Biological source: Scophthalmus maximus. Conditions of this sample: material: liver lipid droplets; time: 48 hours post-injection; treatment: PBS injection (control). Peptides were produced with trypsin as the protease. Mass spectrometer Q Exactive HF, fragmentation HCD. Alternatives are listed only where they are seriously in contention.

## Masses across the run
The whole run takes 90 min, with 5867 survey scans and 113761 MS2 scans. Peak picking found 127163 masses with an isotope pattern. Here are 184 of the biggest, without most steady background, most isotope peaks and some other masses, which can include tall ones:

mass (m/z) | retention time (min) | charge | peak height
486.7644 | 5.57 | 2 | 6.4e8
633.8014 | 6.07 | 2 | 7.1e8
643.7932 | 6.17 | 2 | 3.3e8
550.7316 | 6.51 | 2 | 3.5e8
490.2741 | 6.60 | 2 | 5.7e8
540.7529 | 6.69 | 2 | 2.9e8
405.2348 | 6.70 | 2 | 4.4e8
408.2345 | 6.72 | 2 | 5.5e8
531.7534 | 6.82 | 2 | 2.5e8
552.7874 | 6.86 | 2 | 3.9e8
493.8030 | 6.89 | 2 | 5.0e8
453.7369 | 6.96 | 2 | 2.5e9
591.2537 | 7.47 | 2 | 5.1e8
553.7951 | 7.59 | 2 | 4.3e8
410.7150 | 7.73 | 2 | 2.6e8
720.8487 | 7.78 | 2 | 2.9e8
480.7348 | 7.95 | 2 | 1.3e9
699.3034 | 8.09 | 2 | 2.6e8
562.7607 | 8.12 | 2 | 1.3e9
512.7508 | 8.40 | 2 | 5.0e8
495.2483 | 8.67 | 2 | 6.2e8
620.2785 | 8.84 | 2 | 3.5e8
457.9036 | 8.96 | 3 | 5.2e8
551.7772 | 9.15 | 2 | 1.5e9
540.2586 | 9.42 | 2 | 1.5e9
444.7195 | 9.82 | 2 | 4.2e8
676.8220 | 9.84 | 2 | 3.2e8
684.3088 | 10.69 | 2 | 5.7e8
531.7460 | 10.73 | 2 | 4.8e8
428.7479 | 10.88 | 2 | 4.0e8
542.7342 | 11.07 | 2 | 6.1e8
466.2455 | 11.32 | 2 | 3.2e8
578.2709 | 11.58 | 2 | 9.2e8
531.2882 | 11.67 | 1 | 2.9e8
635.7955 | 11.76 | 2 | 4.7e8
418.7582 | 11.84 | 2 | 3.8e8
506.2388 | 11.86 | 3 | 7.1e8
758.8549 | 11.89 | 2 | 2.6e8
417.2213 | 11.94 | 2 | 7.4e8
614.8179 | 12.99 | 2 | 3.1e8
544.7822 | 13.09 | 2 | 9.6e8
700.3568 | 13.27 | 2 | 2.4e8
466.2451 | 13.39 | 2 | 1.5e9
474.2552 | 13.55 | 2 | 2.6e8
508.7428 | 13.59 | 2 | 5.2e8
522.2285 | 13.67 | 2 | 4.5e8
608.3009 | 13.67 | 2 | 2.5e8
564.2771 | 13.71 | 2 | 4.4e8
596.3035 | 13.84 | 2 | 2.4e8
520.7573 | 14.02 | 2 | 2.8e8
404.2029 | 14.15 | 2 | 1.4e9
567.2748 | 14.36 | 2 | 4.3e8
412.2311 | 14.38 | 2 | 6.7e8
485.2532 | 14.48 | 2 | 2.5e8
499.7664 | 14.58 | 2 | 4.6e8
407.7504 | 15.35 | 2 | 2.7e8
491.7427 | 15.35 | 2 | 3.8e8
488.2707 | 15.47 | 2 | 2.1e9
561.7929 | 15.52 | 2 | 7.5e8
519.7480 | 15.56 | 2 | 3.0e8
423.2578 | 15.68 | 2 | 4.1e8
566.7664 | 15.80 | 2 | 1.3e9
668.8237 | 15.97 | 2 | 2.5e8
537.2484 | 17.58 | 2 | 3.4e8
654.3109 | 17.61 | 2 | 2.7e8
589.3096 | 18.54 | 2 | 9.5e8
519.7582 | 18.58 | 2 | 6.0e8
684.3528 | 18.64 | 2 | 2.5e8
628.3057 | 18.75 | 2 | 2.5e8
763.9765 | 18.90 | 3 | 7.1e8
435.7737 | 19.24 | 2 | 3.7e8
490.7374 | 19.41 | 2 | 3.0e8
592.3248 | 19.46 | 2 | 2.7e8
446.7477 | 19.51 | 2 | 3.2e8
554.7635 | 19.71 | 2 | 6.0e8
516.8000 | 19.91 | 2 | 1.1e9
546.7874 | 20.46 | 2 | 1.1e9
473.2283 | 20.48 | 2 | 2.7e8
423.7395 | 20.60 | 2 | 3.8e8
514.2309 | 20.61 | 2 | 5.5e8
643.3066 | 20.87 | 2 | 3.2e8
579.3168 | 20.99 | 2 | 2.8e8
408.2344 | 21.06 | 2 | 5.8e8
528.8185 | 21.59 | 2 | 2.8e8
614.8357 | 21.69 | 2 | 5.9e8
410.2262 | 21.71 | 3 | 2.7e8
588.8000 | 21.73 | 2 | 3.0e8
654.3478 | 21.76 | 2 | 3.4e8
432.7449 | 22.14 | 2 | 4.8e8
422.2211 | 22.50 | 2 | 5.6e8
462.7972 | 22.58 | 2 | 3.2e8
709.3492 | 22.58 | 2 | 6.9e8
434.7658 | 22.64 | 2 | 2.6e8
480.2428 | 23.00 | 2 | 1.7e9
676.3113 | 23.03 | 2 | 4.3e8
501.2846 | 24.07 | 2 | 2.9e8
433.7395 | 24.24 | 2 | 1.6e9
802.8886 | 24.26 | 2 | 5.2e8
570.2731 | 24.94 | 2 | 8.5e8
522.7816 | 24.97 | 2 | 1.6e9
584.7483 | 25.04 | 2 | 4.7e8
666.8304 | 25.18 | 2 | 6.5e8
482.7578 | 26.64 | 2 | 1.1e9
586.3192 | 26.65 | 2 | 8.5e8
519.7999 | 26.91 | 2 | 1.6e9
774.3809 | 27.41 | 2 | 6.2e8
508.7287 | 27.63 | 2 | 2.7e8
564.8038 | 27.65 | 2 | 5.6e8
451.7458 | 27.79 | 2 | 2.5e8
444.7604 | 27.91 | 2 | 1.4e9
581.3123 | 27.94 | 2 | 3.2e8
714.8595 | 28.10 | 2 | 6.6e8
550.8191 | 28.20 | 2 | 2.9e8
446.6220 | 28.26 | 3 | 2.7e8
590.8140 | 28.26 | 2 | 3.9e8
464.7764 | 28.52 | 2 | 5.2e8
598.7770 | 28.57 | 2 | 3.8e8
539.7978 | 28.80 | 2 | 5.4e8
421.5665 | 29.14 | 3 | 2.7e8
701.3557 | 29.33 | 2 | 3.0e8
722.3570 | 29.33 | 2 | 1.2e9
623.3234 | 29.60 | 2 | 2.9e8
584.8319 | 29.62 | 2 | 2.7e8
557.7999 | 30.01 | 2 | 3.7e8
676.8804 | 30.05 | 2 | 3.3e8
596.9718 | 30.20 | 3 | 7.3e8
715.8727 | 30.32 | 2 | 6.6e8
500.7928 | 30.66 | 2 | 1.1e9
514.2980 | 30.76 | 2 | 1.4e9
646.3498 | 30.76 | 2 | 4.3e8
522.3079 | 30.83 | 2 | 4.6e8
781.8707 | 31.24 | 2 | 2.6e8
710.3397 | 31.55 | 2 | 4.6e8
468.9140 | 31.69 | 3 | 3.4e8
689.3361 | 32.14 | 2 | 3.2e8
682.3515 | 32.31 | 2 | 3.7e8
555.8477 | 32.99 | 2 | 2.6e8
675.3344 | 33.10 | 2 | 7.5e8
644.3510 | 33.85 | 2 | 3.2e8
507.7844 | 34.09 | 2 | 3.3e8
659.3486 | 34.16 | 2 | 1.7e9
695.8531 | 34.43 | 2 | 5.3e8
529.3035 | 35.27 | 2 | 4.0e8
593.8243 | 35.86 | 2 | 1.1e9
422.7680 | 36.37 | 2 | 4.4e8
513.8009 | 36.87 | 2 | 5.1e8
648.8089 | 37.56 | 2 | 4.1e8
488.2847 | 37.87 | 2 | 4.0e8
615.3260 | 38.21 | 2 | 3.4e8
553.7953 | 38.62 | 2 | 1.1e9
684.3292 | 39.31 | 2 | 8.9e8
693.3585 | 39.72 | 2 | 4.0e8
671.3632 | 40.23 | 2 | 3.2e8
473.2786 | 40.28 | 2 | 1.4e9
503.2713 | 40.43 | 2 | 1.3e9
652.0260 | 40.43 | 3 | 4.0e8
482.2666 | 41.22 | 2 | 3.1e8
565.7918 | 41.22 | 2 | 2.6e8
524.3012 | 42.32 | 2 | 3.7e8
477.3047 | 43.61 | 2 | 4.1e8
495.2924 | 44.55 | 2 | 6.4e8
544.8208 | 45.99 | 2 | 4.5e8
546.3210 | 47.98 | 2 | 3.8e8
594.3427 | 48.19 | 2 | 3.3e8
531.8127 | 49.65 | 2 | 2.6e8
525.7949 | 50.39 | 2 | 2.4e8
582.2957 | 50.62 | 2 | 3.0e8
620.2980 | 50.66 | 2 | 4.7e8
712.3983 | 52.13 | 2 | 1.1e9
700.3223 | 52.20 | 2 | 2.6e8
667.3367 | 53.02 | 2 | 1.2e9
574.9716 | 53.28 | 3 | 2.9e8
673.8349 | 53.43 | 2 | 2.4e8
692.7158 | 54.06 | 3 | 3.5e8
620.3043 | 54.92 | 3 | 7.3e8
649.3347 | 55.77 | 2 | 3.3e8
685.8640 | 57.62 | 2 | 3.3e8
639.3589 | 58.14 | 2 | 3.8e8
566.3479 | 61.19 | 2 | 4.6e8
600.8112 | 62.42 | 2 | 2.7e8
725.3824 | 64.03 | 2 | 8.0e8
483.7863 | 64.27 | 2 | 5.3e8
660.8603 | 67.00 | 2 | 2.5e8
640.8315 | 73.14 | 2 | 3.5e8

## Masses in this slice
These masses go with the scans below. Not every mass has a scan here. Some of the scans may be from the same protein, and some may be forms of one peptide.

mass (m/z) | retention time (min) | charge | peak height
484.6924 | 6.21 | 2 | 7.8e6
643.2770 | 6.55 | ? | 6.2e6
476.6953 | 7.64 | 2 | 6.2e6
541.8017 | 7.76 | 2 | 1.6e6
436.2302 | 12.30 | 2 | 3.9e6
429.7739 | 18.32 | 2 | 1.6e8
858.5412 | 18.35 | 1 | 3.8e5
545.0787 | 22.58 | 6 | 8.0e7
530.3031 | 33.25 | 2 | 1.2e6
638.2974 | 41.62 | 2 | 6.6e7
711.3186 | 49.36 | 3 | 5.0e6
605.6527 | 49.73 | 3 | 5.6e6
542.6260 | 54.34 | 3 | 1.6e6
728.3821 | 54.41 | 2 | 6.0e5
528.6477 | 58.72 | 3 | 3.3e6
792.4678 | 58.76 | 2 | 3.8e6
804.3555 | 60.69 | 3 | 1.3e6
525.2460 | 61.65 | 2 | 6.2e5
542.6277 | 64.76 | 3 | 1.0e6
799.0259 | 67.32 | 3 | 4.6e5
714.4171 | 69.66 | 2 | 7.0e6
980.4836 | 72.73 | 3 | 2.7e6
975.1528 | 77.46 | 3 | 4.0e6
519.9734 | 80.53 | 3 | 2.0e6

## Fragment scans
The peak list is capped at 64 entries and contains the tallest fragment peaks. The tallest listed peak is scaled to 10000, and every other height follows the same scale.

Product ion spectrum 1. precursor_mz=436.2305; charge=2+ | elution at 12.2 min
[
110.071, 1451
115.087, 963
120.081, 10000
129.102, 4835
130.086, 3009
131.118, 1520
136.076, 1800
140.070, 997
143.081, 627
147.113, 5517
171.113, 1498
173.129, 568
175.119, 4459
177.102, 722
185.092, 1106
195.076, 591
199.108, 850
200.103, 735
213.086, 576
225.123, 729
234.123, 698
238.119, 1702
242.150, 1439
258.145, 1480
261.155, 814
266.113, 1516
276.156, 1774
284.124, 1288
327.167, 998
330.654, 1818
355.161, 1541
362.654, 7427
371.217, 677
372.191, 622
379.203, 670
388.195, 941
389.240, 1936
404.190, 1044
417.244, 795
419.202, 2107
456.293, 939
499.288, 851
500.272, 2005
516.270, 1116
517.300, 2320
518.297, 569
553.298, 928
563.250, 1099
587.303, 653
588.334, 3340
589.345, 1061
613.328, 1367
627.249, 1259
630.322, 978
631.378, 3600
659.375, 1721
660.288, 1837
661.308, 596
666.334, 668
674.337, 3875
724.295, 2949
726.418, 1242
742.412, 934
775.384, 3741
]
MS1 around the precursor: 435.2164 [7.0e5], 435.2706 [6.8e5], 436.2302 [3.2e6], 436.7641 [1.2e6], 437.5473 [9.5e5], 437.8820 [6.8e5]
Plausible peptides:
1. [Gln->pyro-Glu]-QTAAQLEK | 0.99
From: Purine nucleoside phosphorylase (LOC118310465, A0A8D3ABK5)
Labelled peaks: y_1-H2O 129.102 | y_1-NH3 130.086 | y_1 147.113 | a_2 185.092 | b_2-H2O 195.076 | b_2 213.086 | y_2-H2O 258.145 | b_3-H2O 266.113 | y_2 276.156 | b_3 284.124 | a_4 327.167 | b_4 355.161 | y_3 389.240 | y_4-H2O 499.288 | y_4-NH3 500.272 | y_4 517.300 | y_5 588.334 | y_6 659.375 | y_7-H2O 742.412

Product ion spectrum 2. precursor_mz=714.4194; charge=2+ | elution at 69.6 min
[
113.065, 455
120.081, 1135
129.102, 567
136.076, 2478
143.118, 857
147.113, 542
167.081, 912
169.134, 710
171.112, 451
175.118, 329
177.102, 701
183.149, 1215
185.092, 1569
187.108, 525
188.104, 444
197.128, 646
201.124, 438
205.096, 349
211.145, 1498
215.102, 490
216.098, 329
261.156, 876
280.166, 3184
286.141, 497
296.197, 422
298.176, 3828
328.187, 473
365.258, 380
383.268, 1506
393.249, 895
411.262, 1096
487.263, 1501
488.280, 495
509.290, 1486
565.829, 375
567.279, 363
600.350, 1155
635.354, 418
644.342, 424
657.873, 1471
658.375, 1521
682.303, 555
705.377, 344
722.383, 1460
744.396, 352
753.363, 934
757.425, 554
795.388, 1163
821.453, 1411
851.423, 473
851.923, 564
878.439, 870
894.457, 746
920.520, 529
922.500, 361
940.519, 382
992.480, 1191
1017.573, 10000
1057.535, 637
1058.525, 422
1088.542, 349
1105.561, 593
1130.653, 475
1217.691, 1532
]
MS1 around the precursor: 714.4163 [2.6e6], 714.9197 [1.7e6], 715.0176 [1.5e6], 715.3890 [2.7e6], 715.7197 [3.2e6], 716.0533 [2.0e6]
Plausible peptides:
1. IPSLPVVSFNIGGK | 0.99
From: Putative cathepsin D-like isoform 2 (SMAX5B_005809, A0A2U9CVX8)
Labelled peaks: F immonium 120.081 | y_1-H2O 129.102 | y_1 147.113 | PS-H2O internal 167.081 | PV-CO internal 169.134 | a_2 183.149 | PS internal 185.092 | y_2-NH3 187.108 | PV internal 197.128 | SL internal 201.124 | b_2 211.145 | y_3 261.156 | b_3-H2O 280.166 | PVV internal 296.197 | b_3 298.176 | a_4 383.268 | b_4-H2O 393.249 | b_4 411.262 | y_5 488.280 | y_10^2 509.290 | y_11^2 565.829 | y_12-H2O^2 600.350 | y_6 635.354 | PVVSFN internal 644.342 | y_13^2 657.873 | y_13^2 13C 658.375 | y_7 722.383 | y_8 821.453 | y_9 920.520 | y_10 1017.573 | y_11 1130.653 | y_12 1217.691
Likely interfering peptide: GIDVQQVSLVINYDLPTNR (3+, m/z 715.39): b_2 171.112 | y_1 175.118 | b_3 286.141 | y_4 487.263 | y_7 878.439 | y_8 992.480 | y_9 1105.561

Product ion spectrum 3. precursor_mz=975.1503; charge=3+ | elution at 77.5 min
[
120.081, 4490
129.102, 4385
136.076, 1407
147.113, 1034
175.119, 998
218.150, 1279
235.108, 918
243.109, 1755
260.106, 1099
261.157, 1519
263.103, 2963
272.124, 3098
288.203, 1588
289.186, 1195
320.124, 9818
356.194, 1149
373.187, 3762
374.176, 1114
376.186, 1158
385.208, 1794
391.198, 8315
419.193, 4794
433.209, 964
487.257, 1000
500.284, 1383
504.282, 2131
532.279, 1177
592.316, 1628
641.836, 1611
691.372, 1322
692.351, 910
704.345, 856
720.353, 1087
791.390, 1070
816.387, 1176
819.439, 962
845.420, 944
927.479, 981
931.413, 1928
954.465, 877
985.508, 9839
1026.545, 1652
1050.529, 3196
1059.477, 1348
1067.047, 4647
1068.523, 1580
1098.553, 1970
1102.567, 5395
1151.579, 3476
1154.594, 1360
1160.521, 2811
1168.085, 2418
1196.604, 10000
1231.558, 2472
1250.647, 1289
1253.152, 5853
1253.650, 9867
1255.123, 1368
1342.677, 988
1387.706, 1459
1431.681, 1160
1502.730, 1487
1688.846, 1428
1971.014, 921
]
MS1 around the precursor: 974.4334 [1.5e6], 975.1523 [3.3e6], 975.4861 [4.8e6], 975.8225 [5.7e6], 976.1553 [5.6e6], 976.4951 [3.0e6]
Plausible peptides:
1. FDGVLGMAYPAISVDHVTPVFDTAMAAK | 0.99
From: Putative cathepsin D-like isoform 2 (SMAX5B_005809, A0A2U9CVX8)
Labelled peaks: F immonium 120.081 | y_1-H2O 129.102 | Y immonium 136.076 | y_1 147.113 | y_2 218.150 | a_2 235.108 | GMA internal 260.106 | b_2 263.103 | DGV internal 272.124 | y_3 289.186 | b_3 320.124 | DGVL internal 385.208 | a_4 391.198 | b_4 419.193 | a_5 504.282 | b_5 532.279 | y_6 592.316 | b_8 791.390 | y_19^2 985.508 | y_10 1050.529 | y_20^2 1067.047 | y_21^2 1102.567 | y_11 1151.579 | y_22^2 1168.085 | y_23^2 1196.604 | y_12 1250.647 | y_13 1387.706 | y_14 1502.730 | y_16 1688.846
Likely interfering peptide: KPTETQELVQQVLSLATQDSDNPDLR (3+, m/z 975.83): y_1 175.119 | y_2 288.203 | y_4 500.284 | y_7 816.387 | b_8 927.479 | y_8 931.413 | b_9 1026.545 | y_9 1059.477 | y_10 1160.521 | y_11 1231.558 | y_13 1431.681

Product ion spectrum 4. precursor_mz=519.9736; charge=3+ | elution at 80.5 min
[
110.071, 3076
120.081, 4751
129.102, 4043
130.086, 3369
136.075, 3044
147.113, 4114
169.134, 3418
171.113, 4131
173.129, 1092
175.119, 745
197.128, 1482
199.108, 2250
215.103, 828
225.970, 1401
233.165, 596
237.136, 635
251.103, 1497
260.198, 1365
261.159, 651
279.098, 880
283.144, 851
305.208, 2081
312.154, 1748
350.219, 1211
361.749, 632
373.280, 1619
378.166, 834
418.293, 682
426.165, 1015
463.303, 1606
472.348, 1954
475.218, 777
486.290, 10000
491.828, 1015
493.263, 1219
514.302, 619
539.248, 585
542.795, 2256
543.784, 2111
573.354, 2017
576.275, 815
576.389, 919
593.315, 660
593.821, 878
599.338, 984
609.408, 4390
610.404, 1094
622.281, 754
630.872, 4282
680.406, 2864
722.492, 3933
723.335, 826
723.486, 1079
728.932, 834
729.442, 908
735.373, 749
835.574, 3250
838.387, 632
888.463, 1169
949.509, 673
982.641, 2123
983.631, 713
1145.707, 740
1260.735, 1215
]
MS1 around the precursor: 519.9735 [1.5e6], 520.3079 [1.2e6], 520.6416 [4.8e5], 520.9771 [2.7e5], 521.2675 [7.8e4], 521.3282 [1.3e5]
Plausible peptides:
1. TPVDYFLLHVLLK | 0.99
From: SUMO-activating enzyme subunit 1 (sae1, A0A2U9B3N5)
Labelled peaks: H immonium 110.071 | F immonium 120.081 | y_1-H2O 129.102 | y_1-NH3 130.086 | Y immonium 136.075 | y_1 147.113 | PV-CO internal 169.134 | a_2 171.113 | PV internal 197.128 | b_2 199.108 | VD internal 215.103 | FL-CO internal 233.165 | HV internal 237.136 | DY-CO internal 251.103 | y_2 260.198 | FL internal 261.159 | DY internal 279.098 | y_5^2 305.208 | PVD internal 312.154 | LHV internal 350.219 | y_6^2 361.749 | y_3 373.280 | VDY internal 378.166 | y_7^2 418.293 | DYF internal 426.165 | LLHV internal 463.303 | y_4 472.348 | PVDY internal 475.218 | y_12^3 486.290 | y_8^2 491.828 | parent-NH3^3 514.302 | DYFL internal 539.248 | b_9^2 543.784 | y_9^2 573.354 | b_10^2 593.315 | b_10^2 13C 593.821 | y_5 609.408 | y_10^2 630.872 | y_11^2 680.406 | y_6 722.492 | b_6 723.335 | y_12^2 728.932 | PVDYFL internal 735.373 | y_7 835.574 | b_8 949.509 | y_8 982.641 | y_9 1145.707 | y_10 1260.735

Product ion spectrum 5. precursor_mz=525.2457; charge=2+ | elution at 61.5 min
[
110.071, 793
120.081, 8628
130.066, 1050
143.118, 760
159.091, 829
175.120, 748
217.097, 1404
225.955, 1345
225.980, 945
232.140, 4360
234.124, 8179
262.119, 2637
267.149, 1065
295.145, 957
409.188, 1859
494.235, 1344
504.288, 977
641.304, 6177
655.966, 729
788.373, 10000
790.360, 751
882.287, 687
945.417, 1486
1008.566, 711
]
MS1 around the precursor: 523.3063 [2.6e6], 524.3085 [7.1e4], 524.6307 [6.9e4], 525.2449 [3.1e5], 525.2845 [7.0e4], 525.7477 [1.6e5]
Plausible peptides:
1. NFFFFDGR | 0.99
From: SUMO-activating enzyme subunit 1 (sae1, A0A2U9B3N5)
Labelled peaks: F immonium 120.081 | y_1 175.120 | y_2 232.140 | a_2 234.124 | b_2 262.119 | FF-CO internal 267.149 | FF internal 295.145 | b_3 409.188 | y_4 494.235 | y_5 641.304 | y_6 788.373

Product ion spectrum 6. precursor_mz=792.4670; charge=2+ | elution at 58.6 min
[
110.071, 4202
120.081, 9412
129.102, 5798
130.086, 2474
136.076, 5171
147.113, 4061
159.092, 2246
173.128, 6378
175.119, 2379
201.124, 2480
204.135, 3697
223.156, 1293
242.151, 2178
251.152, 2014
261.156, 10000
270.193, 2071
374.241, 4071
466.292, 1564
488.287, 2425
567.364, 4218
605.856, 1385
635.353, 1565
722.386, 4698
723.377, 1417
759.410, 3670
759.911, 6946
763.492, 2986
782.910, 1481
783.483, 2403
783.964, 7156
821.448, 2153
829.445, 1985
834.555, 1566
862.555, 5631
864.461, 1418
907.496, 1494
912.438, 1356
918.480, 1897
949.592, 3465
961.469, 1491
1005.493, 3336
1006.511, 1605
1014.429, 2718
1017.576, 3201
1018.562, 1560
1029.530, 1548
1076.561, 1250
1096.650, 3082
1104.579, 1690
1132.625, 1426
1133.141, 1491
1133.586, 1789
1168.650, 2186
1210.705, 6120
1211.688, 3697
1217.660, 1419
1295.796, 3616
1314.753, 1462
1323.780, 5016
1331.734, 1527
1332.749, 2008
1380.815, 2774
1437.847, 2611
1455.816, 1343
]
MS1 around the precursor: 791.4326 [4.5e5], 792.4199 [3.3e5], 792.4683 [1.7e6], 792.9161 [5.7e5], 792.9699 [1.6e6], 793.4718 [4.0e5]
Compared with scan 2, the neutral mass is about 156.10 Da heavier. Shared peaks include scan 2's y_1, y_3, y_5, y_6, y_7, y_8 and y_10. Shifted by that mass: that scan's b_4 to 567.364 (b_5 here).
Plausible peptides:
1. RIPSLPVVSFNIGGK | 0.99
From: Putative cathepsin D-like isoform 2 (SMAX5B_005809, A0A2U9CVX8)
Labelled peaks: F immonium 120.081 | y_1-H2O 129.102 | y_1-NH3 130.086 | y_1 147.113 | SL-CO internal 173.128 | SL internal 201.124 | y_2 204.135 | y_3 261.156 | b_2 270.193 | y_4 374.241 | b_9-H2O^2 466.292 | y_5 488.287 | b_5 567.364 | b_11^2 605.856 | y_6 635.353 | y_7 722.386 | b_7 763.492 | parent-NH3^2 783.964 | y_8 821.448 | a_8 834.555 | b_8 862.555 | b_9 949.592 | y_10 1017.576 | b_10 1096.650 | b_11 1210.705 | a_12 1295.796 | y_13 1314.753 | b_12 1323.780 | b_13 1380.815 | b_14 1437.847

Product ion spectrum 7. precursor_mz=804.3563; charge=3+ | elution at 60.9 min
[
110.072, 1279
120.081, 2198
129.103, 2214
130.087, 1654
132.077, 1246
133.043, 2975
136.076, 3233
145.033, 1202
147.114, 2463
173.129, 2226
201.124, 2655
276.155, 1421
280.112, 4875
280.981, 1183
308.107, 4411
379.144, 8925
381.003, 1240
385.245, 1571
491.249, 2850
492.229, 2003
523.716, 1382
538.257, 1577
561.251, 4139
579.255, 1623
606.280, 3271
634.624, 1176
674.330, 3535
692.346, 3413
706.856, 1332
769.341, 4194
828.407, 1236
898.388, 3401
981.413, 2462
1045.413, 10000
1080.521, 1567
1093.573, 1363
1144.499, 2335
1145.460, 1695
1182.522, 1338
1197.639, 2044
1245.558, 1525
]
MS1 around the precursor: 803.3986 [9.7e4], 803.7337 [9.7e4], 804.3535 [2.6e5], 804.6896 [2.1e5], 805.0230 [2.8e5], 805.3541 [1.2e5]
Plausible peptides:
1. C[Carbamidomethyl]FALSLISNC[Carbamidomethyl]TVM[Oxidation]EYDSQEK | 0.99
From: Purine nucleoside phosphorylase (LOC118310465, A0A8D3ABK5)
Labelled peaks: F immonium 120.081 | y_1-H2O 129.103 | y_1-NH3 130.087 | a_1 133.043 | Y immonium 136.076 | y_1 147.114 | LS-CO internal 173.129 | LS internal 201.124 | y_2 276.155 | a_2 280.112 | b_2 308.107 | b_3 379.144 | ALSL internal 385.245 | y_4 491.249 | b_4 492.229 | b_5-H2O 561.251 | b_5 579.255 | y_5 606.280 | b_6-H2O 674.330 | b_6 692.346 | y_6 769.341 | y_7 898.388 | y_8-CH4SO 981.413 | y_8 1045.413 | y_9 1144.499

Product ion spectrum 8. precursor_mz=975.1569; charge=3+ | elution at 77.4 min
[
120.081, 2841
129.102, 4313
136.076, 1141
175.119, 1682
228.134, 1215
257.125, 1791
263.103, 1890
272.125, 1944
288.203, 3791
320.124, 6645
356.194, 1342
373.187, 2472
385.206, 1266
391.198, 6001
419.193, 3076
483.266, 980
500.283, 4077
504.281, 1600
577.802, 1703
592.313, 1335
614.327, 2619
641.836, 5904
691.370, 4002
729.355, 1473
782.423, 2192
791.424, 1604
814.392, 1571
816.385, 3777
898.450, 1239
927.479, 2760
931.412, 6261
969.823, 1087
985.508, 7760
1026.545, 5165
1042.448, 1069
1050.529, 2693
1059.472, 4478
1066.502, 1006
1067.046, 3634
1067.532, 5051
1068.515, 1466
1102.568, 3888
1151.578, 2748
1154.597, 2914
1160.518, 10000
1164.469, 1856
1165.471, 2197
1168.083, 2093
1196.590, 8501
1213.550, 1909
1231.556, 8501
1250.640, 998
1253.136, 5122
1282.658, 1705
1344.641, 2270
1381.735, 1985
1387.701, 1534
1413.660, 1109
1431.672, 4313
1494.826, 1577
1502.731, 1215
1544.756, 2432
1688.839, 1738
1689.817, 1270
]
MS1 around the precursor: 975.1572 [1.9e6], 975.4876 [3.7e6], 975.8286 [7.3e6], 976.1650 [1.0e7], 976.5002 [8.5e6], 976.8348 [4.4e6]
Same precursor as scan 3 and at about the same time. The peaks in common include that scan's y_13, y_14, y_16, y_19^2, y_20^2, y_21^2, y_22^2 and y_23^2.
Plausible peptides:
1. FDGVLGMAYPAISVDHVTPVFDTAMAAK | 0.90
From: Putative cathepsin D-like isoform 2 (SMAX5B_005809, A0A2U9CVX8)
Labelled peaks: F immonium 120.081 | y_1-H2O 129.102 | Y immonium 136.076 | b_2 263.103 | DGV internal 272.125 | b_3 320.124 | DGVL internal 385.206 | a_4 391.198 | b_4 419.193 | y_6 592.313 | y_19^2 985.508 | y_10 1050.529 | y_20^2 1067.046 | y_21^2 1102.568 | y_11 1151.578 | y_22^2 1168.083 | y_23^2 1196.590 | y_12 1250.640 | y_24^2 1253.136 | b_26-H2O^2 1344.641 | y_13 1387.701 | y_14 1502.731 | y_16 1688.839
Likely interfering peptide: KPTETQELVQQVLSLATQDSDNPDLR (3+, m/z 975.83): y_1 175.119 | y_2 288.203 | y_4 500.283 | y_5 614.327 | y_6 729.355 | b_7 814.392 | y_7 816.385 | b_8 927.479 | y_8 931.412 | b_9 1026.545 | y_9 1059.472 | y_10 1160.518 | y_11 1231.556 | b_11 1282.658 | b_12 1381.735 | y_13 1431.672 | b_13 1494.826 | y_14 1544.756

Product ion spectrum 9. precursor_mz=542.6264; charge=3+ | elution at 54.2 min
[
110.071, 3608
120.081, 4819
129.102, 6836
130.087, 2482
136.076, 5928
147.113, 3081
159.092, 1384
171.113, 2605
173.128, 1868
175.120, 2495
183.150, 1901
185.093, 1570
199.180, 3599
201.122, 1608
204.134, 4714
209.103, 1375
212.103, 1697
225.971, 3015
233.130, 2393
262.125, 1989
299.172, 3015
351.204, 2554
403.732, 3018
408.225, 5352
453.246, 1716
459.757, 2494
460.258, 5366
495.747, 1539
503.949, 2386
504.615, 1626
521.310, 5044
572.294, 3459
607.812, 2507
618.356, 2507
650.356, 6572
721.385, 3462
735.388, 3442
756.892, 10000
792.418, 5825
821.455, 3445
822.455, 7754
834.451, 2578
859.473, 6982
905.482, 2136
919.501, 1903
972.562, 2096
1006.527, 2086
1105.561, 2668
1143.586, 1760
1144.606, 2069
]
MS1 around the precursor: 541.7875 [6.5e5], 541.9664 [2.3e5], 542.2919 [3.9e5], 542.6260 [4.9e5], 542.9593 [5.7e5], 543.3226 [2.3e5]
Plausible peptides: unidentified

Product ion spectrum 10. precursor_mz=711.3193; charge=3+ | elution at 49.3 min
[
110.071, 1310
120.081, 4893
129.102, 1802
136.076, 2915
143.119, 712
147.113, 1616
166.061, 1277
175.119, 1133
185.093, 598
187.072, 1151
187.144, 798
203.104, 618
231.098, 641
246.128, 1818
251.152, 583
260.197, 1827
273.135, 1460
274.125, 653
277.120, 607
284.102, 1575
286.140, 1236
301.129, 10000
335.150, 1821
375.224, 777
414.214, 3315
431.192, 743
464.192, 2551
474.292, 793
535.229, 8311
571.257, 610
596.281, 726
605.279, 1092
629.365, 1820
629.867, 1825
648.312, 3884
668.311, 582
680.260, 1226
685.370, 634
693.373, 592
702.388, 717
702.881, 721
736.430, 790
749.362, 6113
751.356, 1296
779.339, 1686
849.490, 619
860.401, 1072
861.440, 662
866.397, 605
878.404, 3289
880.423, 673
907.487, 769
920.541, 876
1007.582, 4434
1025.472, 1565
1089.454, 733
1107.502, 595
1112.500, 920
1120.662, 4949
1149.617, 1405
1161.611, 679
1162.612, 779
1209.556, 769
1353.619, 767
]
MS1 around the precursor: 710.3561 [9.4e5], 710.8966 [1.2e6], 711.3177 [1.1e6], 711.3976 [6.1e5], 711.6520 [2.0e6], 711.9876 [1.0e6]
Plausible peptides:
1. EGVYC[Carbamidomethyl]AVSGPSFETIAEC[Carbamidomethyl]R | 0.99
From: Purine nucleoside phosphorylase (LOC118310465, A0A8D3ABK5)
Labelled peaks: F immonium 120.081 | Y immonium 136.076 | y_1 175.119 | PS internal 185.093 | b_2 187.072 | ET-CO internal 203.104 | ET internal 231.098 | FE internal 277.120 | b_3 286.140 | y_2 335.150 | b_4-H2O 431.192 | y_3 464.192 | y_4 535.229 | y_10-H2O^2 596.281 | y_10^2 605.279 | y_5 648.312 | y_6 749.362 | b_7 779.339 | y_7-H2O 860.401 | y_7 878.404 | y_8 1025.472 | y_9 1112.500 | y_10 1209.556 | y_12 1353.619
Likely interfering peptide: YHISALYVVDLK (2+, m/z 710.90): y_1 147.113 | y_2 260.197 | b_2 301.129 | y_3 375.224 | b_3 414.214 | y_4 474.292 | b_6 685.370 | y_8 920.541 | y_9 1007.582 | y_10 1120.662

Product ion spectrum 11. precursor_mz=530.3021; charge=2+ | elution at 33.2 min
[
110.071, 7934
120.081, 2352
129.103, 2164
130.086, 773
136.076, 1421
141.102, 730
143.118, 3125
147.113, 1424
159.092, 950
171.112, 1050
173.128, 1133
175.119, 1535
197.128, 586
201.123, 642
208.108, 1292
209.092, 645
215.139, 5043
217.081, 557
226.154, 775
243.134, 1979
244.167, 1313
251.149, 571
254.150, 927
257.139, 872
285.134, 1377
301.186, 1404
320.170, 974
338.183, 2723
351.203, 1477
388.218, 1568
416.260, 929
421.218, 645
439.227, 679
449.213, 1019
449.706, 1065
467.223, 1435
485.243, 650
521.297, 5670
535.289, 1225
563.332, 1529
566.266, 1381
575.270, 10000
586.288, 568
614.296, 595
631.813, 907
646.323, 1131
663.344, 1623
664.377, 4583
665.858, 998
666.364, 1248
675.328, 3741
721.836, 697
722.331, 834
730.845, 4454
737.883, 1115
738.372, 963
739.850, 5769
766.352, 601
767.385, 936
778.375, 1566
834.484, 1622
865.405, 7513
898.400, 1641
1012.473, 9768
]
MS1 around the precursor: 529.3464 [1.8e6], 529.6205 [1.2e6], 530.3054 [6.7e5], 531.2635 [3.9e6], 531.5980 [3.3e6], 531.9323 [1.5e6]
Plausible peptides:
1. QPGITFAVAR | 0.99
From: Putative cathepsin D-like isoform 2 (SMAX5B_005809, A0A2U9CVX8)
Labelled peaks: F immonium 120.081 | y_1 175.119 | b_2-H2O 208.108 | b_2-NH3 209.092 | y_4 416.260 | parent-H2O^2 521.297 | y_5 563.332 | y_6 664.377 | y_8 834.484
Likely interfering peptide: IESIHFSDQFSGPK (3+, m/z 531.26): y_1 147.113 | b_2 243.134 | y_2 244.167 | y_3 301.186 | y_4 388.218 | y_5 535.289 | y_6 663.344 | y_7 778.375 | y_8 865.405 | y_9 1012.473

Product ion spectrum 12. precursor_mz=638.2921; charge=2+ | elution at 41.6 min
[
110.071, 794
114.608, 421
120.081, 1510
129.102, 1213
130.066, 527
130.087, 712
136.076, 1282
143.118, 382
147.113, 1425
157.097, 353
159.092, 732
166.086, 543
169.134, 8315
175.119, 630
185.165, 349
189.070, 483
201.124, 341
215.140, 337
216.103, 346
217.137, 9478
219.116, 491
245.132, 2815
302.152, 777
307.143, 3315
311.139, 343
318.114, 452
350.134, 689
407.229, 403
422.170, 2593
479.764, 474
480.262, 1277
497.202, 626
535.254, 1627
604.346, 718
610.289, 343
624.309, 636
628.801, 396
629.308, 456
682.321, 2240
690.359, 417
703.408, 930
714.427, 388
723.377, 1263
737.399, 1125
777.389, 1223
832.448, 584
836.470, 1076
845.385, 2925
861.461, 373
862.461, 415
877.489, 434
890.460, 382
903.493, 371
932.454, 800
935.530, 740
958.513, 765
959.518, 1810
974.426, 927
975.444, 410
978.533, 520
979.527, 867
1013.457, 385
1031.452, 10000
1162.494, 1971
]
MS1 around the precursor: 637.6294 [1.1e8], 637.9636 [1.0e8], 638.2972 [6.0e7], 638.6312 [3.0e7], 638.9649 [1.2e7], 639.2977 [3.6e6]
Plausible peptides:
1. LMGEYFIDC[Carbamidomethyl]K | 0.99
From: Putative cathepsin D-like isoform 2 (SMAX5B_005809, A0A2U9CVX8)
Labelled peaks: F immonium 120.081 | y_1-H2O 129.102 | y_1-NH3 130.087 | Y immonium 136.076 | y_1 147.113 | MG internal 189.070 | a_2 217.137 | b_2 245.132 | b_3 302.152 | y_2 307.143 | YF internal 311.139 | MGE internal 318.114 | GEY internal 350.134 | y_3 422.170 | GEYF internal 497.202 | y_4 535.254 | y_5 682.321 | y_6 845.385 | y_7 974.426 | y_8 1031.452 | y_9 1162.494

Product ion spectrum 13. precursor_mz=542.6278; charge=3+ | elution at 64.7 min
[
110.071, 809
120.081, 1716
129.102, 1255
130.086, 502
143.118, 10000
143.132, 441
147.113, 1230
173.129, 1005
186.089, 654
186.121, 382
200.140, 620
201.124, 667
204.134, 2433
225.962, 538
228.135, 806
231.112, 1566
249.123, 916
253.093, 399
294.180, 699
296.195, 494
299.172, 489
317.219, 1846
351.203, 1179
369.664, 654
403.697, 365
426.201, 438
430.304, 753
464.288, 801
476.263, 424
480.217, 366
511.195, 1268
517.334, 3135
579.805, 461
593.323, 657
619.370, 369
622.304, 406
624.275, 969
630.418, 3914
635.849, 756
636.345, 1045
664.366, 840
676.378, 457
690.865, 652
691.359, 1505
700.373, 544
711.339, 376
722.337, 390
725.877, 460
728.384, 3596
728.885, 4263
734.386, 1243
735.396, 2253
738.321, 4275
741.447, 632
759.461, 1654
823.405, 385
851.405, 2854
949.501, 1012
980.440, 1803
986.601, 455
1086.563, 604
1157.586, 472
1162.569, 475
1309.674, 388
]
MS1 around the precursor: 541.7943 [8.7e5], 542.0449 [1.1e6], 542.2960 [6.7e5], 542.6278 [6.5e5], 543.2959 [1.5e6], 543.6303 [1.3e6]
Plausible peptides:
1. [Carbamidomethyl]-LGQLAHDVAAELGFK | 0.85
2. anything else | 0.15
From: Purine nucleoside phosphorylase (LOC118310465, A0A8D3ABK5)
Labelled peaks: H immonium 110.071 | F immonium 120.081 | y_1-H2O 129.102 | y_1-NH3 130.086 | a_1 143.118 | y_1 147.113 | a_2 200.140 | b_2 228.135 | y_2 294.180 | GQL internal 299.172 | y_3 351.203 | y_4 464.288 | y_5 593.323 | y_12^2 635.849 | y_12^2 13C 636.345 | y_6 664.366 | y_13-H2O^2 690.865 | y_13-NH3^2 691.359 | y_14^2 728.384 | y_14^2 13C 728.885 | y_7 735.396 | y_9 949.501 | y_10 1086.563 | y_11 1157.586 | b_11 1162.569

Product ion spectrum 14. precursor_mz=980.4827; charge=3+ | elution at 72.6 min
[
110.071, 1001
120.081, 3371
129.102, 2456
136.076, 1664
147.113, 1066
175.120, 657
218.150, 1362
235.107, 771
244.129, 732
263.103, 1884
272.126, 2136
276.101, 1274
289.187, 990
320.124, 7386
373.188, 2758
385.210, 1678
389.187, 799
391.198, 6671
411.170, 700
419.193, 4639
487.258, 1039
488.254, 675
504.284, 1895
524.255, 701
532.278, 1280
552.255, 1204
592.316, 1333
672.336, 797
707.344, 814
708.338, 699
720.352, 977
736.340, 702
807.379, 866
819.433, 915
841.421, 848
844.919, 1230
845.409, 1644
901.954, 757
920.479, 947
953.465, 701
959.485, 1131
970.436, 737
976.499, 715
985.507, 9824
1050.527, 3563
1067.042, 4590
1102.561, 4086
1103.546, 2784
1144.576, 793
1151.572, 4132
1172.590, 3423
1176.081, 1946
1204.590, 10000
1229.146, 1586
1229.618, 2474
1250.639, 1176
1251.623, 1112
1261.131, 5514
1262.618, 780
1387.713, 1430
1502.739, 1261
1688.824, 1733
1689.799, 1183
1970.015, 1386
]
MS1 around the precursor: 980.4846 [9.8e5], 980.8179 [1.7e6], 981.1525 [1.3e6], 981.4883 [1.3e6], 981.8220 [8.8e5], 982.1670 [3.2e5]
Relative to scan 8, this peptide measures about 15.98 Da heavier. Recurring here: that scan's y_11, y_12, y_13, y_14, y_16, y_19^2, y_20^2 and y_21^2. Shifted by that mass, divided by the ion's charge: scan 8's y_22^2 to 1176.081, y_23^2 to 1204.590, y_24^2 to 1261.131.
Plausible peptides:
1. FDGVLGM[Oxidation]AYPAISVDHVTPVFDTAMAAK | 0.99
From: Putative cathepsin D-like isoform 2 (SMAX5B_005809, A0A2U9CVX8)
Labelled peaks: H immonium 110.071 | F immonium 120.081 | y_1-H2O 129.102 | Y immonium 136.076 | y_1 147.113 | y_2 218.150 | a_2 235.107 | b_2 263.103 | DGV internal 272.126 | GM[Oxidation]A internal 276.101 | y_3 289.187 | b_3 320.124 | DGVL internal 385.210 | LGM[Oxidation]A internal 389.187 | a_4 391.198 | b_4 419.193 | a_5 504.284 | b_5 532.278 | y_6 592.316 | b_7-CH4SO 672.336 | y_7 707.344 | a_7 708.338 | b_7 736.340 | b_8 807.379 | y_16^2 844.919 | b_16^2 845.409 | y_9 953.465 | b_9 970.436 | y_19-H2O^2 976.499 | y_19^2 985.507 | y_10 1050.527 | y_20^2 1067.042 | y_21^2 1102.561 | y_11 1151.572 | y_23-CH4SO^2 1172.590 | y_22^2 1176.081 | y_23^2 1204.590 | y_12 1250.639 | b_12 1251.623 | y_24^2 1261.131 | y_13 1387.713 | y_14 1502.739 | y_16 1688.824 | b_16 1689.799 | y_19 1970.015

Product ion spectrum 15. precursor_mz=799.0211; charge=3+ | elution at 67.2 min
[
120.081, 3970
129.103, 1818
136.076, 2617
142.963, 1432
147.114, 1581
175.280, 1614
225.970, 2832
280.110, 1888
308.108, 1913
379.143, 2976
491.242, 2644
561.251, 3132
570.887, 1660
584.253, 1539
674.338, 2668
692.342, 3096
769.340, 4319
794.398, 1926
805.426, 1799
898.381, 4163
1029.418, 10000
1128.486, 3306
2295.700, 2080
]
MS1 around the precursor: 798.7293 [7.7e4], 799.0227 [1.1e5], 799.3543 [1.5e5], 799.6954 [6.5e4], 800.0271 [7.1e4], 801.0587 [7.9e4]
Against scan 7, the neutral mass is about 16.01 Da lighter. Recurring here: scan 7's b_2, b_3, b_6, y_1, y_4, y_6 and y_7. Moved by the same mass: scan 7's y_8 to 1029.418, y_9 to 1128.486.
Plausible peptides:
1. C[Carbamidomethyl]FALSLISNC[Carbamidomethyl]TVMEYDSQEK | 0.90
From: Purine nucleoside phosphorylase (LOC118310465, A0A8D3ABK5)
Labelled peaks: F immonium 120.081 | y_1-H2O 129.103 | Y immonium 136.076 | y_1 147.114 | a_2 280.110 | b_2 308.108 | b_3 379.143 | y_4 491.242 | b_5-H2O 561.251 | b_6-H2O 674.338 | b_6 692.342 | y_6 769.340 | b_7 805.426 | y_7 898.381 | y_8 1029.418 | y_9 1128.486

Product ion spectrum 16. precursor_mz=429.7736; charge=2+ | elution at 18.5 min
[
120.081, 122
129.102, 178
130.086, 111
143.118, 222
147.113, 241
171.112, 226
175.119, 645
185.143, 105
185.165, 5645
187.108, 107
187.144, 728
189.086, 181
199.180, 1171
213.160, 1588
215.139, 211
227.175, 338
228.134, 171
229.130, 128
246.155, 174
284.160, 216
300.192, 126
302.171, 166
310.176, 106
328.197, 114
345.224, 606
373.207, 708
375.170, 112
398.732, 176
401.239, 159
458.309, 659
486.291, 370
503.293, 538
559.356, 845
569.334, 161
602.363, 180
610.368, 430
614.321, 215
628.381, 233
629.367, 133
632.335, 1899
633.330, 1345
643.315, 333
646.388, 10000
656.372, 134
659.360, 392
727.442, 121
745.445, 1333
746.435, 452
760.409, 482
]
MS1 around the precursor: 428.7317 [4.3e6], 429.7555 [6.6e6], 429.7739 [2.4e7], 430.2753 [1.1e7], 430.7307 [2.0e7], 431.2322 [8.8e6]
Plausible peptides:
1. LVSTIVAR | 0.99
From: Purine nucleoside phosphorylase (LOC118310465, A0A8D3ABK5)
Labelled peaks: VA-CO internal 143.118 | VA internal 171.112 | y_1 175.119 | a_2 185.165 | VS internal 187.108 | TI-CO internal 187.144 | ST internal 189.086 | b_2 213.160 | TI internal 215.139 | y_2-NH3 229.130 | y_2 246.155 | STI-H2O internal 284.160 | b_3 300.192 | STI internal 302.171 | y_3-NH3 328.197 | y_3 345.224 | b_4 401.239 | y_4 458.309 | y_5 559.356 | y_6-H2O 628.381 | y_6-NH3 629.367 | y_6 646.388 | y_7-H2O 727.442
Likely interfering peptide: GGIM[Oxidation]LPEK (2+, m/z 430.73): y_1 147.113 | b_3 228.134 | y_3 373.207 | b_4 375.170 | y_4 486.291 | y_5 633.330

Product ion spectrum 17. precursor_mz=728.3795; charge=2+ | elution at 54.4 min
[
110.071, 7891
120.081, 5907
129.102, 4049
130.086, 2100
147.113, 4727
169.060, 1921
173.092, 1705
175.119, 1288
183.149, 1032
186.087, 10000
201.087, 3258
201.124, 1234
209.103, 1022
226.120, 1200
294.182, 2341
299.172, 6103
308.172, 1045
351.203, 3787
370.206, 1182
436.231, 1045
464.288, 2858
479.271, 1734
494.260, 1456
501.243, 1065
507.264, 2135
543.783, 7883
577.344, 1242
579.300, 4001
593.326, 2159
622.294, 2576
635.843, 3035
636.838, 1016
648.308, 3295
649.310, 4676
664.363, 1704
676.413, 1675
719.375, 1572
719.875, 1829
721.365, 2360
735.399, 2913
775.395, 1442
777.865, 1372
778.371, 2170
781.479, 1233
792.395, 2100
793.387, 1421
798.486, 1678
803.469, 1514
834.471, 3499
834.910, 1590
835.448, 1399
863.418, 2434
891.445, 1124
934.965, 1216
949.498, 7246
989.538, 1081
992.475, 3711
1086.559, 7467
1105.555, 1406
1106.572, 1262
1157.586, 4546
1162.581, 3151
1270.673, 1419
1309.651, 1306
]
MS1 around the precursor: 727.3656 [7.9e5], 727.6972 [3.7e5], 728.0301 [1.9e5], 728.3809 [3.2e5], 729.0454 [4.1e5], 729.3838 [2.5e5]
Relative to scan 13, the neutral mass is about 170.12 Da lighter. Recurring here: scan 13's y_4, y_5, y_6, y_7, y_9, y_10, y_11 and y_12^2. Shifted by that mass: that scan's b_11 to 992.475 (b_10 here).
Plausible peptides:
1. GQLAHDVAAELGFK | 0.99
From: Purine nucleoside phosphorylase (LOC118310465, A0A8D3ABK5)
Labelled peaks: H immonium 110.071 | F immonium 120.081 | y_1-H2O 129.102 | y_1-NH3 130.086 | y_1 147.113 | b_2-NH3 169.060 | AE-CO internal 173.092 | b_2 186.087 | AE internal 201.087 | AH internal 209.103 | y_2 294.182 | b_3 299.172 | y_3 351.203 | b_4 370.206 | y_4 464.288 | a_5 479.271 | b_5 507.264 | y_10^2 543.783 | y_11^2 579.300 | y_5 593.326 | b_6 622.294 | y_12^2 635.843 | y_6 664.363 | parent-H2O^2 719.375 | parent-NH3^2 719.875 | b_7 721.365 | y_7 735.399 | b_8 792.395 | y_8 834.471 | y_9 949.498 | b_10 992.475 | y_10 1086.559 | b_11 1105.555 | y_11 1157.586 | b_12 1162.581 | y_12 1270.673 | b_13 1309.651

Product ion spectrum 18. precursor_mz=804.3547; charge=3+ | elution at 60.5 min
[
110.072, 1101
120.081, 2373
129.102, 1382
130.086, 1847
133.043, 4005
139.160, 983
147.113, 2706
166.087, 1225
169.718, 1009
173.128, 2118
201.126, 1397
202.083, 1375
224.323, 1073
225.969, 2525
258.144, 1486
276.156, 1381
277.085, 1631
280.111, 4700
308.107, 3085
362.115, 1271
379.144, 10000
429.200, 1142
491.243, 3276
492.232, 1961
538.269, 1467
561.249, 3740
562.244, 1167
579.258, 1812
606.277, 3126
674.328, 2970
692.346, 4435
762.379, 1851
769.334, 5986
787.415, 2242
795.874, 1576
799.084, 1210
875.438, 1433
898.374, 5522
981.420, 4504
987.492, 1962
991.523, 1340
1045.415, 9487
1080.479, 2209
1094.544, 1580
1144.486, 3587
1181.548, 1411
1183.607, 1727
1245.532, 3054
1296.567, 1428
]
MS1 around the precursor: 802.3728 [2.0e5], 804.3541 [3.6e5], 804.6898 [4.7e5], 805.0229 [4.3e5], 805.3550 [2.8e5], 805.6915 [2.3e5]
Same precursor as scan 7 and at about the same time. Shared peaks include that scan's y_1, y_2, y_4, y_5, y_6, y_7, y_8 and y_9.
Plausible peptides:
1. C[Carbamidomethyl]FALSLISNC[Carbamidomethyl]TVM[Oxidation]EYDSQEK | 0.99
From: Purine nucleoside phosphorylase (LOC118310465, A0A8D3ABK5)
Labelled peaks: F immonium 120.081 | y_1-H2O 129.102 | y_1-NH3 130.086 | a_1 133.043 | y_1 147.113 | LS-CO internal 173.128 | LS internal 201.126 | SN internal 202.083 | y_2-H2O 258.144 | y_2 276.156 | M[Oxidation]E internal 277.085 | a_2 280.111 | b_2 308.107 | SNC[Carbamidomethyl] internal 362.115 | b_3 379.144 | y_4 491.243 | b_4 492.232 | b_5-H2O 561.249 | b_5 579.258 | y_5 606.277 | b_6-H2O 674.328 | b_6 692.346 | y_6 769.334 | b_7-H2O 787.415 | y_7 898.374 | y_8-CH4SO 981.420 | y_8 1045.415 | y_9-CH4SO 1080.479 | y_9 1144.486 | y_10 1245.532

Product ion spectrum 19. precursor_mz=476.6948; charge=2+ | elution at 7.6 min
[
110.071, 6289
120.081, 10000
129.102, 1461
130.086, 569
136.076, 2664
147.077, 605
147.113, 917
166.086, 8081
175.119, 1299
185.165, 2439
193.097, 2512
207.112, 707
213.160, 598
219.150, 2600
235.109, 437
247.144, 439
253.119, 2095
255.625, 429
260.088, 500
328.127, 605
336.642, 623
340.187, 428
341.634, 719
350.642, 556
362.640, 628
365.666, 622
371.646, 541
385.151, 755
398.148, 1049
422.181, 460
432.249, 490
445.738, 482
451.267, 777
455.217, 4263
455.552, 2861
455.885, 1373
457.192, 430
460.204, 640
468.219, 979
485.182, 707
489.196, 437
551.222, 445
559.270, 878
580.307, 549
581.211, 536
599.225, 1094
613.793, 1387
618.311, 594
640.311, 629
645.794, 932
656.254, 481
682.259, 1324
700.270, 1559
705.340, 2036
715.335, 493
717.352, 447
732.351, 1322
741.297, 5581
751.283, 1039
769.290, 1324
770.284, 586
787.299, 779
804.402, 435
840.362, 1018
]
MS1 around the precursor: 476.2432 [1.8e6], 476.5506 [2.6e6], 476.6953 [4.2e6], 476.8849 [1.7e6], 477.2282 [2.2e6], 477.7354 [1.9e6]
Plausible peptides:
1. MEHSNTSF | 0.95
From: Purine nucleoside phosphorylase (LOC118310465, A0A8D3ABK5)
Labelled peaks: H immonium 110.071 | F immonium 120.081 | y_1 166.086 | y_2-H2O 235.109 | y_2 253.119 | b_6-H2O^2 341.634 | b_6^2 350.642 | b_7-H2O^2 385.151 | b_3 398.148 | b_4 485.182 | b_5-H2O 581.211 | b_5 599.225 | b_6-H2O 682.259 | b_6 700.270 | b_7-H2O 769.290 | b_7-NH3 770.284 | b_7 787.299

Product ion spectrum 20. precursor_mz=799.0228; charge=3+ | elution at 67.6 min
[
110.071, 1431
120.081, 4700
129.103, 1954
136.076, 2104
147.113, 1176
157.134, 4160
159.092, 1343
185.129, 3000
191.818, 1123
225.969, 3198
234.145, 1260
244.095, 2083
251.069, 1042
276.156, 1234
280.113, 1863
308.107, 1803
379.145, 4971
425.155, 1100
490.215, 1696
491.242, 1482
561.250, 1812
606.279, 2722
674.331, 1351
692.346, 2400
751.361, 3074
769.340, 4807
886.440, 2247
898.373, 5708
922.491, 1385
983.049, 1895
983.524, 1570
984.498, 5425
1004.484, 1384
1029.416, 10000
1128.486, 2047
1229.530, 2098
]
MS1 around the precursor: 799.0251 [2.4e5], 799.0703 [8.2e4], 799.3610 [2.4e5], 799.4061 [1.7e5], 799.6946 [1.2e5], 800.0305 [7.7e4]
The same precursor as scan 15 and at about the same time. Shared peaks include that scan's b_3, b_6, y_1, y_4, y_6, y_7, y_8 and y_9.
Plausible peptides:
1. C[Carbamidomethyl]FALSLISNC[Carbamidomethyl]TVMEYDSQEK | 0.99
From: Purine nucleoside phosphorylase (LOC118310465, A0A8D3ABK5)
Labelled peaks: F immonium 120.081 | y_1-H2O 129.103 | Y immonium 136.076 | y_1 147.113 | AL-CO internal 157.134 | AL internal 185.129 | y_2 276.156 | a_2 280.113 | b_2 308.107 | b_3 379.145 | y_4 491.242 | b_5-H2O 561.250 | y_5 606.279 | b_6-H2O 674.331 | b_6 692.346 | y_6 769.340 | y_7 898.373 | y_8 1029.416 | y_9 1128.486 | y_10 1229.530

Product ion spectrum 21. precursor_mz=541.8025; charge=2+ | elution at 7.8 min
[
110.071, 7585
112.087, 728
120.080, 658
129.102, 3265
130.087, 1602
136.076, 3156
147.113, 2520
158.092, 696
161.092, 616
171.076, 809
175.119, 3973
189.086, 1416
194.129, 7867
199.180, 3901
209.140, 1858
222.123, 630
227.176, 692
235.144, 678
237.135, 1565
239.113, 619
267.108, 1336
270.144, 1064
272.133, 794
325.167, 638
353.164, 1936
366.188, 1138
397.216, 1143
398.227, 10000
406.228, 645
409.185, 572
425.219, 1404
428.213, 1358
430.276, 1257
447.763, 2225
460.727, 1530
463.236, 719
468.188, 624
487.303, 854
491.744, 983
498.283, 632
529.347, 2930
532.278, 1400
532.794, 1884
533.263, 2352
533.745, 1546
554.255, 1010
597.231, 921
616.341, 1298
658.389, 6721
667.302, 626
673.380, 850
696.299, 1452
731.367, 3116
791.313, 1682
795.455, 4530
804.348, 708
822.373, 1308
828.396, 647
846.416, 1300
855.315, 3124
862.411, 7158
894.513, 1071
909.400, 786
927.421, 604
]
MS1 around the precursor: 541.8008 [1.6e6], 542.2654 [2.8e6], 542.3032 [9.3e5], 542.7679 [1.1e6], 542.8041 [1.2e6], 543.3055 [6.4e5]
Plausible peptides:
1. STVHEVIAAR | 0.99
From: Purine nucleoside phosphorylase (LOC118310465, A0A8D3ABK5)
Labelled peaks: H immonium 110.071 | R-NH3 immonium 112.087 | y_1-NH3 158.092 | a_2 161.092 | b_2-H2O 171.076 | y_1 175.119 | b_2 189.086 | b_3-H2O 270.144 | a_4 397.216 | y_7^2 398.227 | b_4 425.219 | y_4 430.276 | y_8^2 447.763 | y_9^2 498.283 | y_5 529.347 | parent-H2O^2 532.794 | b_5 554.255 | y_6 658.389 | y_7 795.455 | y_8 894.513

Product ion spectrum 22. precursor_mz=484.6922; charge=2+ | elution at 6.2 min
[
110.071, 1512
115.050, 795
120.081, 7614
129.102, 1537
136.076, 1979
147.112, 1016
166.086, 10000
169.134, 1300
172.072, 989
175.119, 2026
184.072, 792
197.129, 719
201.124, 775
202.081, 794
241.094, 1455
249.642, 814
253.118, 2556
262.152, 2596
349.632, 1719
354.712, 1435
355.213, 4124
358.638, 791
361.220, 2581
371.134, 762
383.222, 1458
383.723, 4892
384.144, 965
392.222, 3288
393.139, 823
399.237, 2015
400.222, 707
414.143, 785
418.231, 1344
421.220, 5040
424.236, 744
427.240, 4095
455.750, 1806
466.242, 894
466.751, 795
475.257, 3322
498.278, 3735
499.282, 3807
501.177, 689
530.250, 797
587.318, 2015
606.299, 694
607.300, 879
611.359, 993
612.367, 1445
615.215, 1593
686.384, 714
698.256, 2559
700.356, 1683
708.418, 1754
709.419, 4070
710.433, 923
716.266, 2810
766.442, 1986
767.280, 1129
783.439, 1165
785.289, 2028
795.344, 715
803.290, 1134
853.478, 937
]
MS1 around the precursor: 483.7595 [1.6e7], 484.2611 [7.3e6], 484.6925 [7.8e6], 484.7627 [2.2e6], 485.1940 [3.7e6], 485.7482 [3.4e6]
Against scan 19, the neutral mass is about 15.99 Da heavier. Shared peaks include scan 19's y_1 and y_2. Shifted by that mass, divided by the ion's charge: scan 19's b_3 to 414.143, b_4 to 501.177, b_5 to 615.215, b_6 to 716.266, b_6^2 to 358.638.
Plausible peptides:
1. M[Oxidation]EHSNTSF | 0.99
From: Purine nucleoside phosphorylase (LOC118310465, A0A8D3ABK5)
Labelled peaks: H immonium 110.071 | F immonium 120.081 | y_1 166.086 | y_2 253.118 | b_6-H2O^2 349.632 | b_6^2 358.638 | b_3 414.143 | b_4 501.177 | b_5 615.215 | b_6-H2O 698.256 | b_6 716.266 | b_7-H2O 785.289 | b_7 803.290
Likely interfering peptide: GGSGPLHVSR (2+, m/z 483.76): b_2 115.050 | y_1 175.119 | b_3 202.081 | y_2 262.152 | y_3 361.220 | y_4 498.278 | b_7 606.299 | y_5 611.359 | y_6 708.418

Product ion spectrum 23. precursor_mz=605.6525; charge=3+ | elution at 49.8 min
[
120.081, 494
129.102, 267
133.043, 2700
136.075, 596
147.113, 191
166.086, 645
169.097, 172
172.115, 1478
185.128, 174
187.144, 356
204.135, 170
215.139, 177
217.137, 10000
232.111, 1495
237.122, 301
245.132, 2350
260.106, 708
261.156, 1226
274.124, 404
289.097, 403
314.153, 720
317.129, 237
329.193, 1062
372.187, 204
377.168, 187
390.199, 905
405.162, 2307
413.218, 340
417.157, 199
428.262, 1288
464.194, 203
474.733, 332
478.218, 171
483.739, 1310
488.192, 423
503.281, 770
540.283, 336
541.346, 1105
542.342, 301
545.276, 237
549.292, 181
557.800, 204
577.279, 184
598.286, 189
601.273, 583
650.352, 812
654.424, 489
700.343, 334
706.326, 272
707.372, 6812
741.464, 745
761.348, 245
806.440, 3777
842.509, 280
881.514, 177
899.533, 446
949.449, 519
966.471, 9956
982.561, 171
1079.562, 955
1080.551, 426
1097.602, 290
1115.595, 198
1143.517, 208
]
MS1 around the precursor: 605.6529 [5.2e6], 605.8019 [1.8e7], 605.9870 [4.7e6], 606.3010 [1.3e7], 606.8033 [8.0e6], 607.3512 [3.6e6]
Plausible peptides:
1. AGC[Carbamidomethyl]QAIVDTGTSLIVGPR | 0.90
From: Putative cathepsin D-like isoform 2 (SMAX5B_005809, A0A2U9CVX8)
Labelled peaks: C(cam) immonium 133.043 | b_3 289.097 | y_3 329.193 | b_4 417.157 | y_4 428.262 | b_5 488.192 | y_5 541.346 | y_11-H2O^2 549.292 | b_6 601.273 | y_6 654.424 | b_7 700.343 | y_7 741.464 | y_8 842.509 | y_9-H2O 881.514 | y_9 899.533 | y_10-H2O 982.561 | y_11-H2O 1097.602 | y_11 1115.595 | b_12-H2O 1143.517

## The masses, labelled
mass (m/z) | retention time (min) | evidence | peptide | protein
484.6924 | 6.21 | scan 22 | M[Oxidation]EHSNTSF | Purine nucleoside phosphorylase (A0A8D3ABK5)
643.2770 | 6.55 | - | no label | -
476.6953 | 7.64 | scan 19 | MEHSNTSF | Purine nucleoside phosphorylase (A0A8D3ABK5)
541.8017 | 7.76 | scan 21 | STVHEVIAAR | Purine nucleoside phosphorylase (A0A8D3ABK5)
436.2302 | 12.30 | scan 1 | [Gln->pyro-Glu]-QTAAQLEK | Purine nucleoside phosphorylase (A0A8D3ABK5)
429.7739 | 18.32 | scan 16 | LVSTIVAR | Purine nucleoside phosphorylase (A0A8D3ABK5)
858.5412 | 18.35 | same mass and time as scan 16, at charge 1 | LVSTIVAR | Purine nucleoside phosphorylase (A0A8D3ABK5)
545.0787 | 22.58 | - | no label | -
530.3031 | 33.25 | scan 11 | QPGITFAVAR | Putative cathepsin D-like isoform 2 (A0A2U9CVX8)
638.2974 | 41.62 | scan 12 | LMGEYFIDC[Carbamidomethyl]K | Putative cathepsin D-like isoform 2 (A0A2U9CVX8)
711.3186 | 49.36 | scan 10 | EGVYC[Carbamidomethyl]AVSGPSFETIAEC[Carbamidomethyl]R | Purine nucleoside phosphorylase (A0A8D3ABK5)
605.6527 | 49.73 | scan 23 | AGC[Carbamidomethyl]QAIVDTGTSLIVGPR | Putative cathepsin D-like isoform 2 (A0A2U9CVX8)
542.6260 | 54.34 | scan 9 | no label | -
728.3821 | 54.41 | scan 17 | GQLAHDVAAELGFK | Purine nucleoside phosphorylase (A0A8D3ABK5)
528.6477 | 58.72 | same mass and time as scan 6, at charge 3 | RIPSLPVVSFNIGGK | Putative cathepsin D-like isoform 2 (A0A2U9CVX8)
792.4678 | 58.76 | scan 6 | RIPSLPVVSFNIGGK | Putative cathepsin D-like isoform 2 (A0A2U9CVX8)
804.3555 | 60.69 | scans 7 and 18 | C[Carbamidomethyl]FALSLISNC[Carbamidomethyl]TVM[Oxidation]EYDSQEK | Purine nucleoside phosphorylase (A0A8D3ABK5)
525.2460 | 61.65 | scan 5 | NFFFFDGR | sae1
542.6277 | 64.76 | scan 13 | [Carbamidomethyl]-LGQLAHDVAAELGFK | Purine nucleoside phosphorylase (A0A8D3ABK5)
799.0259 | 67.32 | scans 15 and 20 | C[Carbamidomethyl]FALSLISNC[Carbamidomethyl]TVMEYDSQEK | Purine nucleoside phosphorylase (A0A8D3ABK5)
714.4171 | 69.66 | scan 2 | IPSLPVVSFNIGGK | Putative cathepsin D-like isoform 2 (A0A2U9CVX8)
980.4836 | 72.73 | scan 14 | FDGVLGM[Oxidation]AYPAISVDHVTPVFDTAMAAK | Putative cathepsin D-like isoform 2 (A0A2U9CVX8)
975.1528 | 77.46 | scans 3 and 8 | FDGVLGMAYPAISVDHVTPVFDTAMAAK | Putative cathepsin D-like isoform 2 (A0A2U9CVX8)
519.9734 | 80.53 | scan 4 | TPVDYFLLHVLLK | sae1

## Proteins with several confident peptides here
- Scans 1, 7, 10, 13, 15, 16, 17, 18, 19, 20, 21 and 22: 8 peptides of Purine nucleoside phosphorylase (LOC118310465, A0A8D3ABK5). These scans cover residues 173-187, 191-209, 222-231, 237-256 and 268-291 of its 291 residues.
- Scans 2, 3, 6, 8, 11, 12, 14 and 23: 6 peptides of Putative cathepsin D-like isoform 2 (SMAX5B_005809, A0A2U9CVX8). These scans cover residues 182-219, 285-302 and 318-342 of its 407 residues.
- Scans 4 and 5: 2 peptides of SUMO-activating enzyme subunit 1 (sae1, A0A2U9B3N5). These scans cover residues 238-250 and 329-336 of its 348 residues.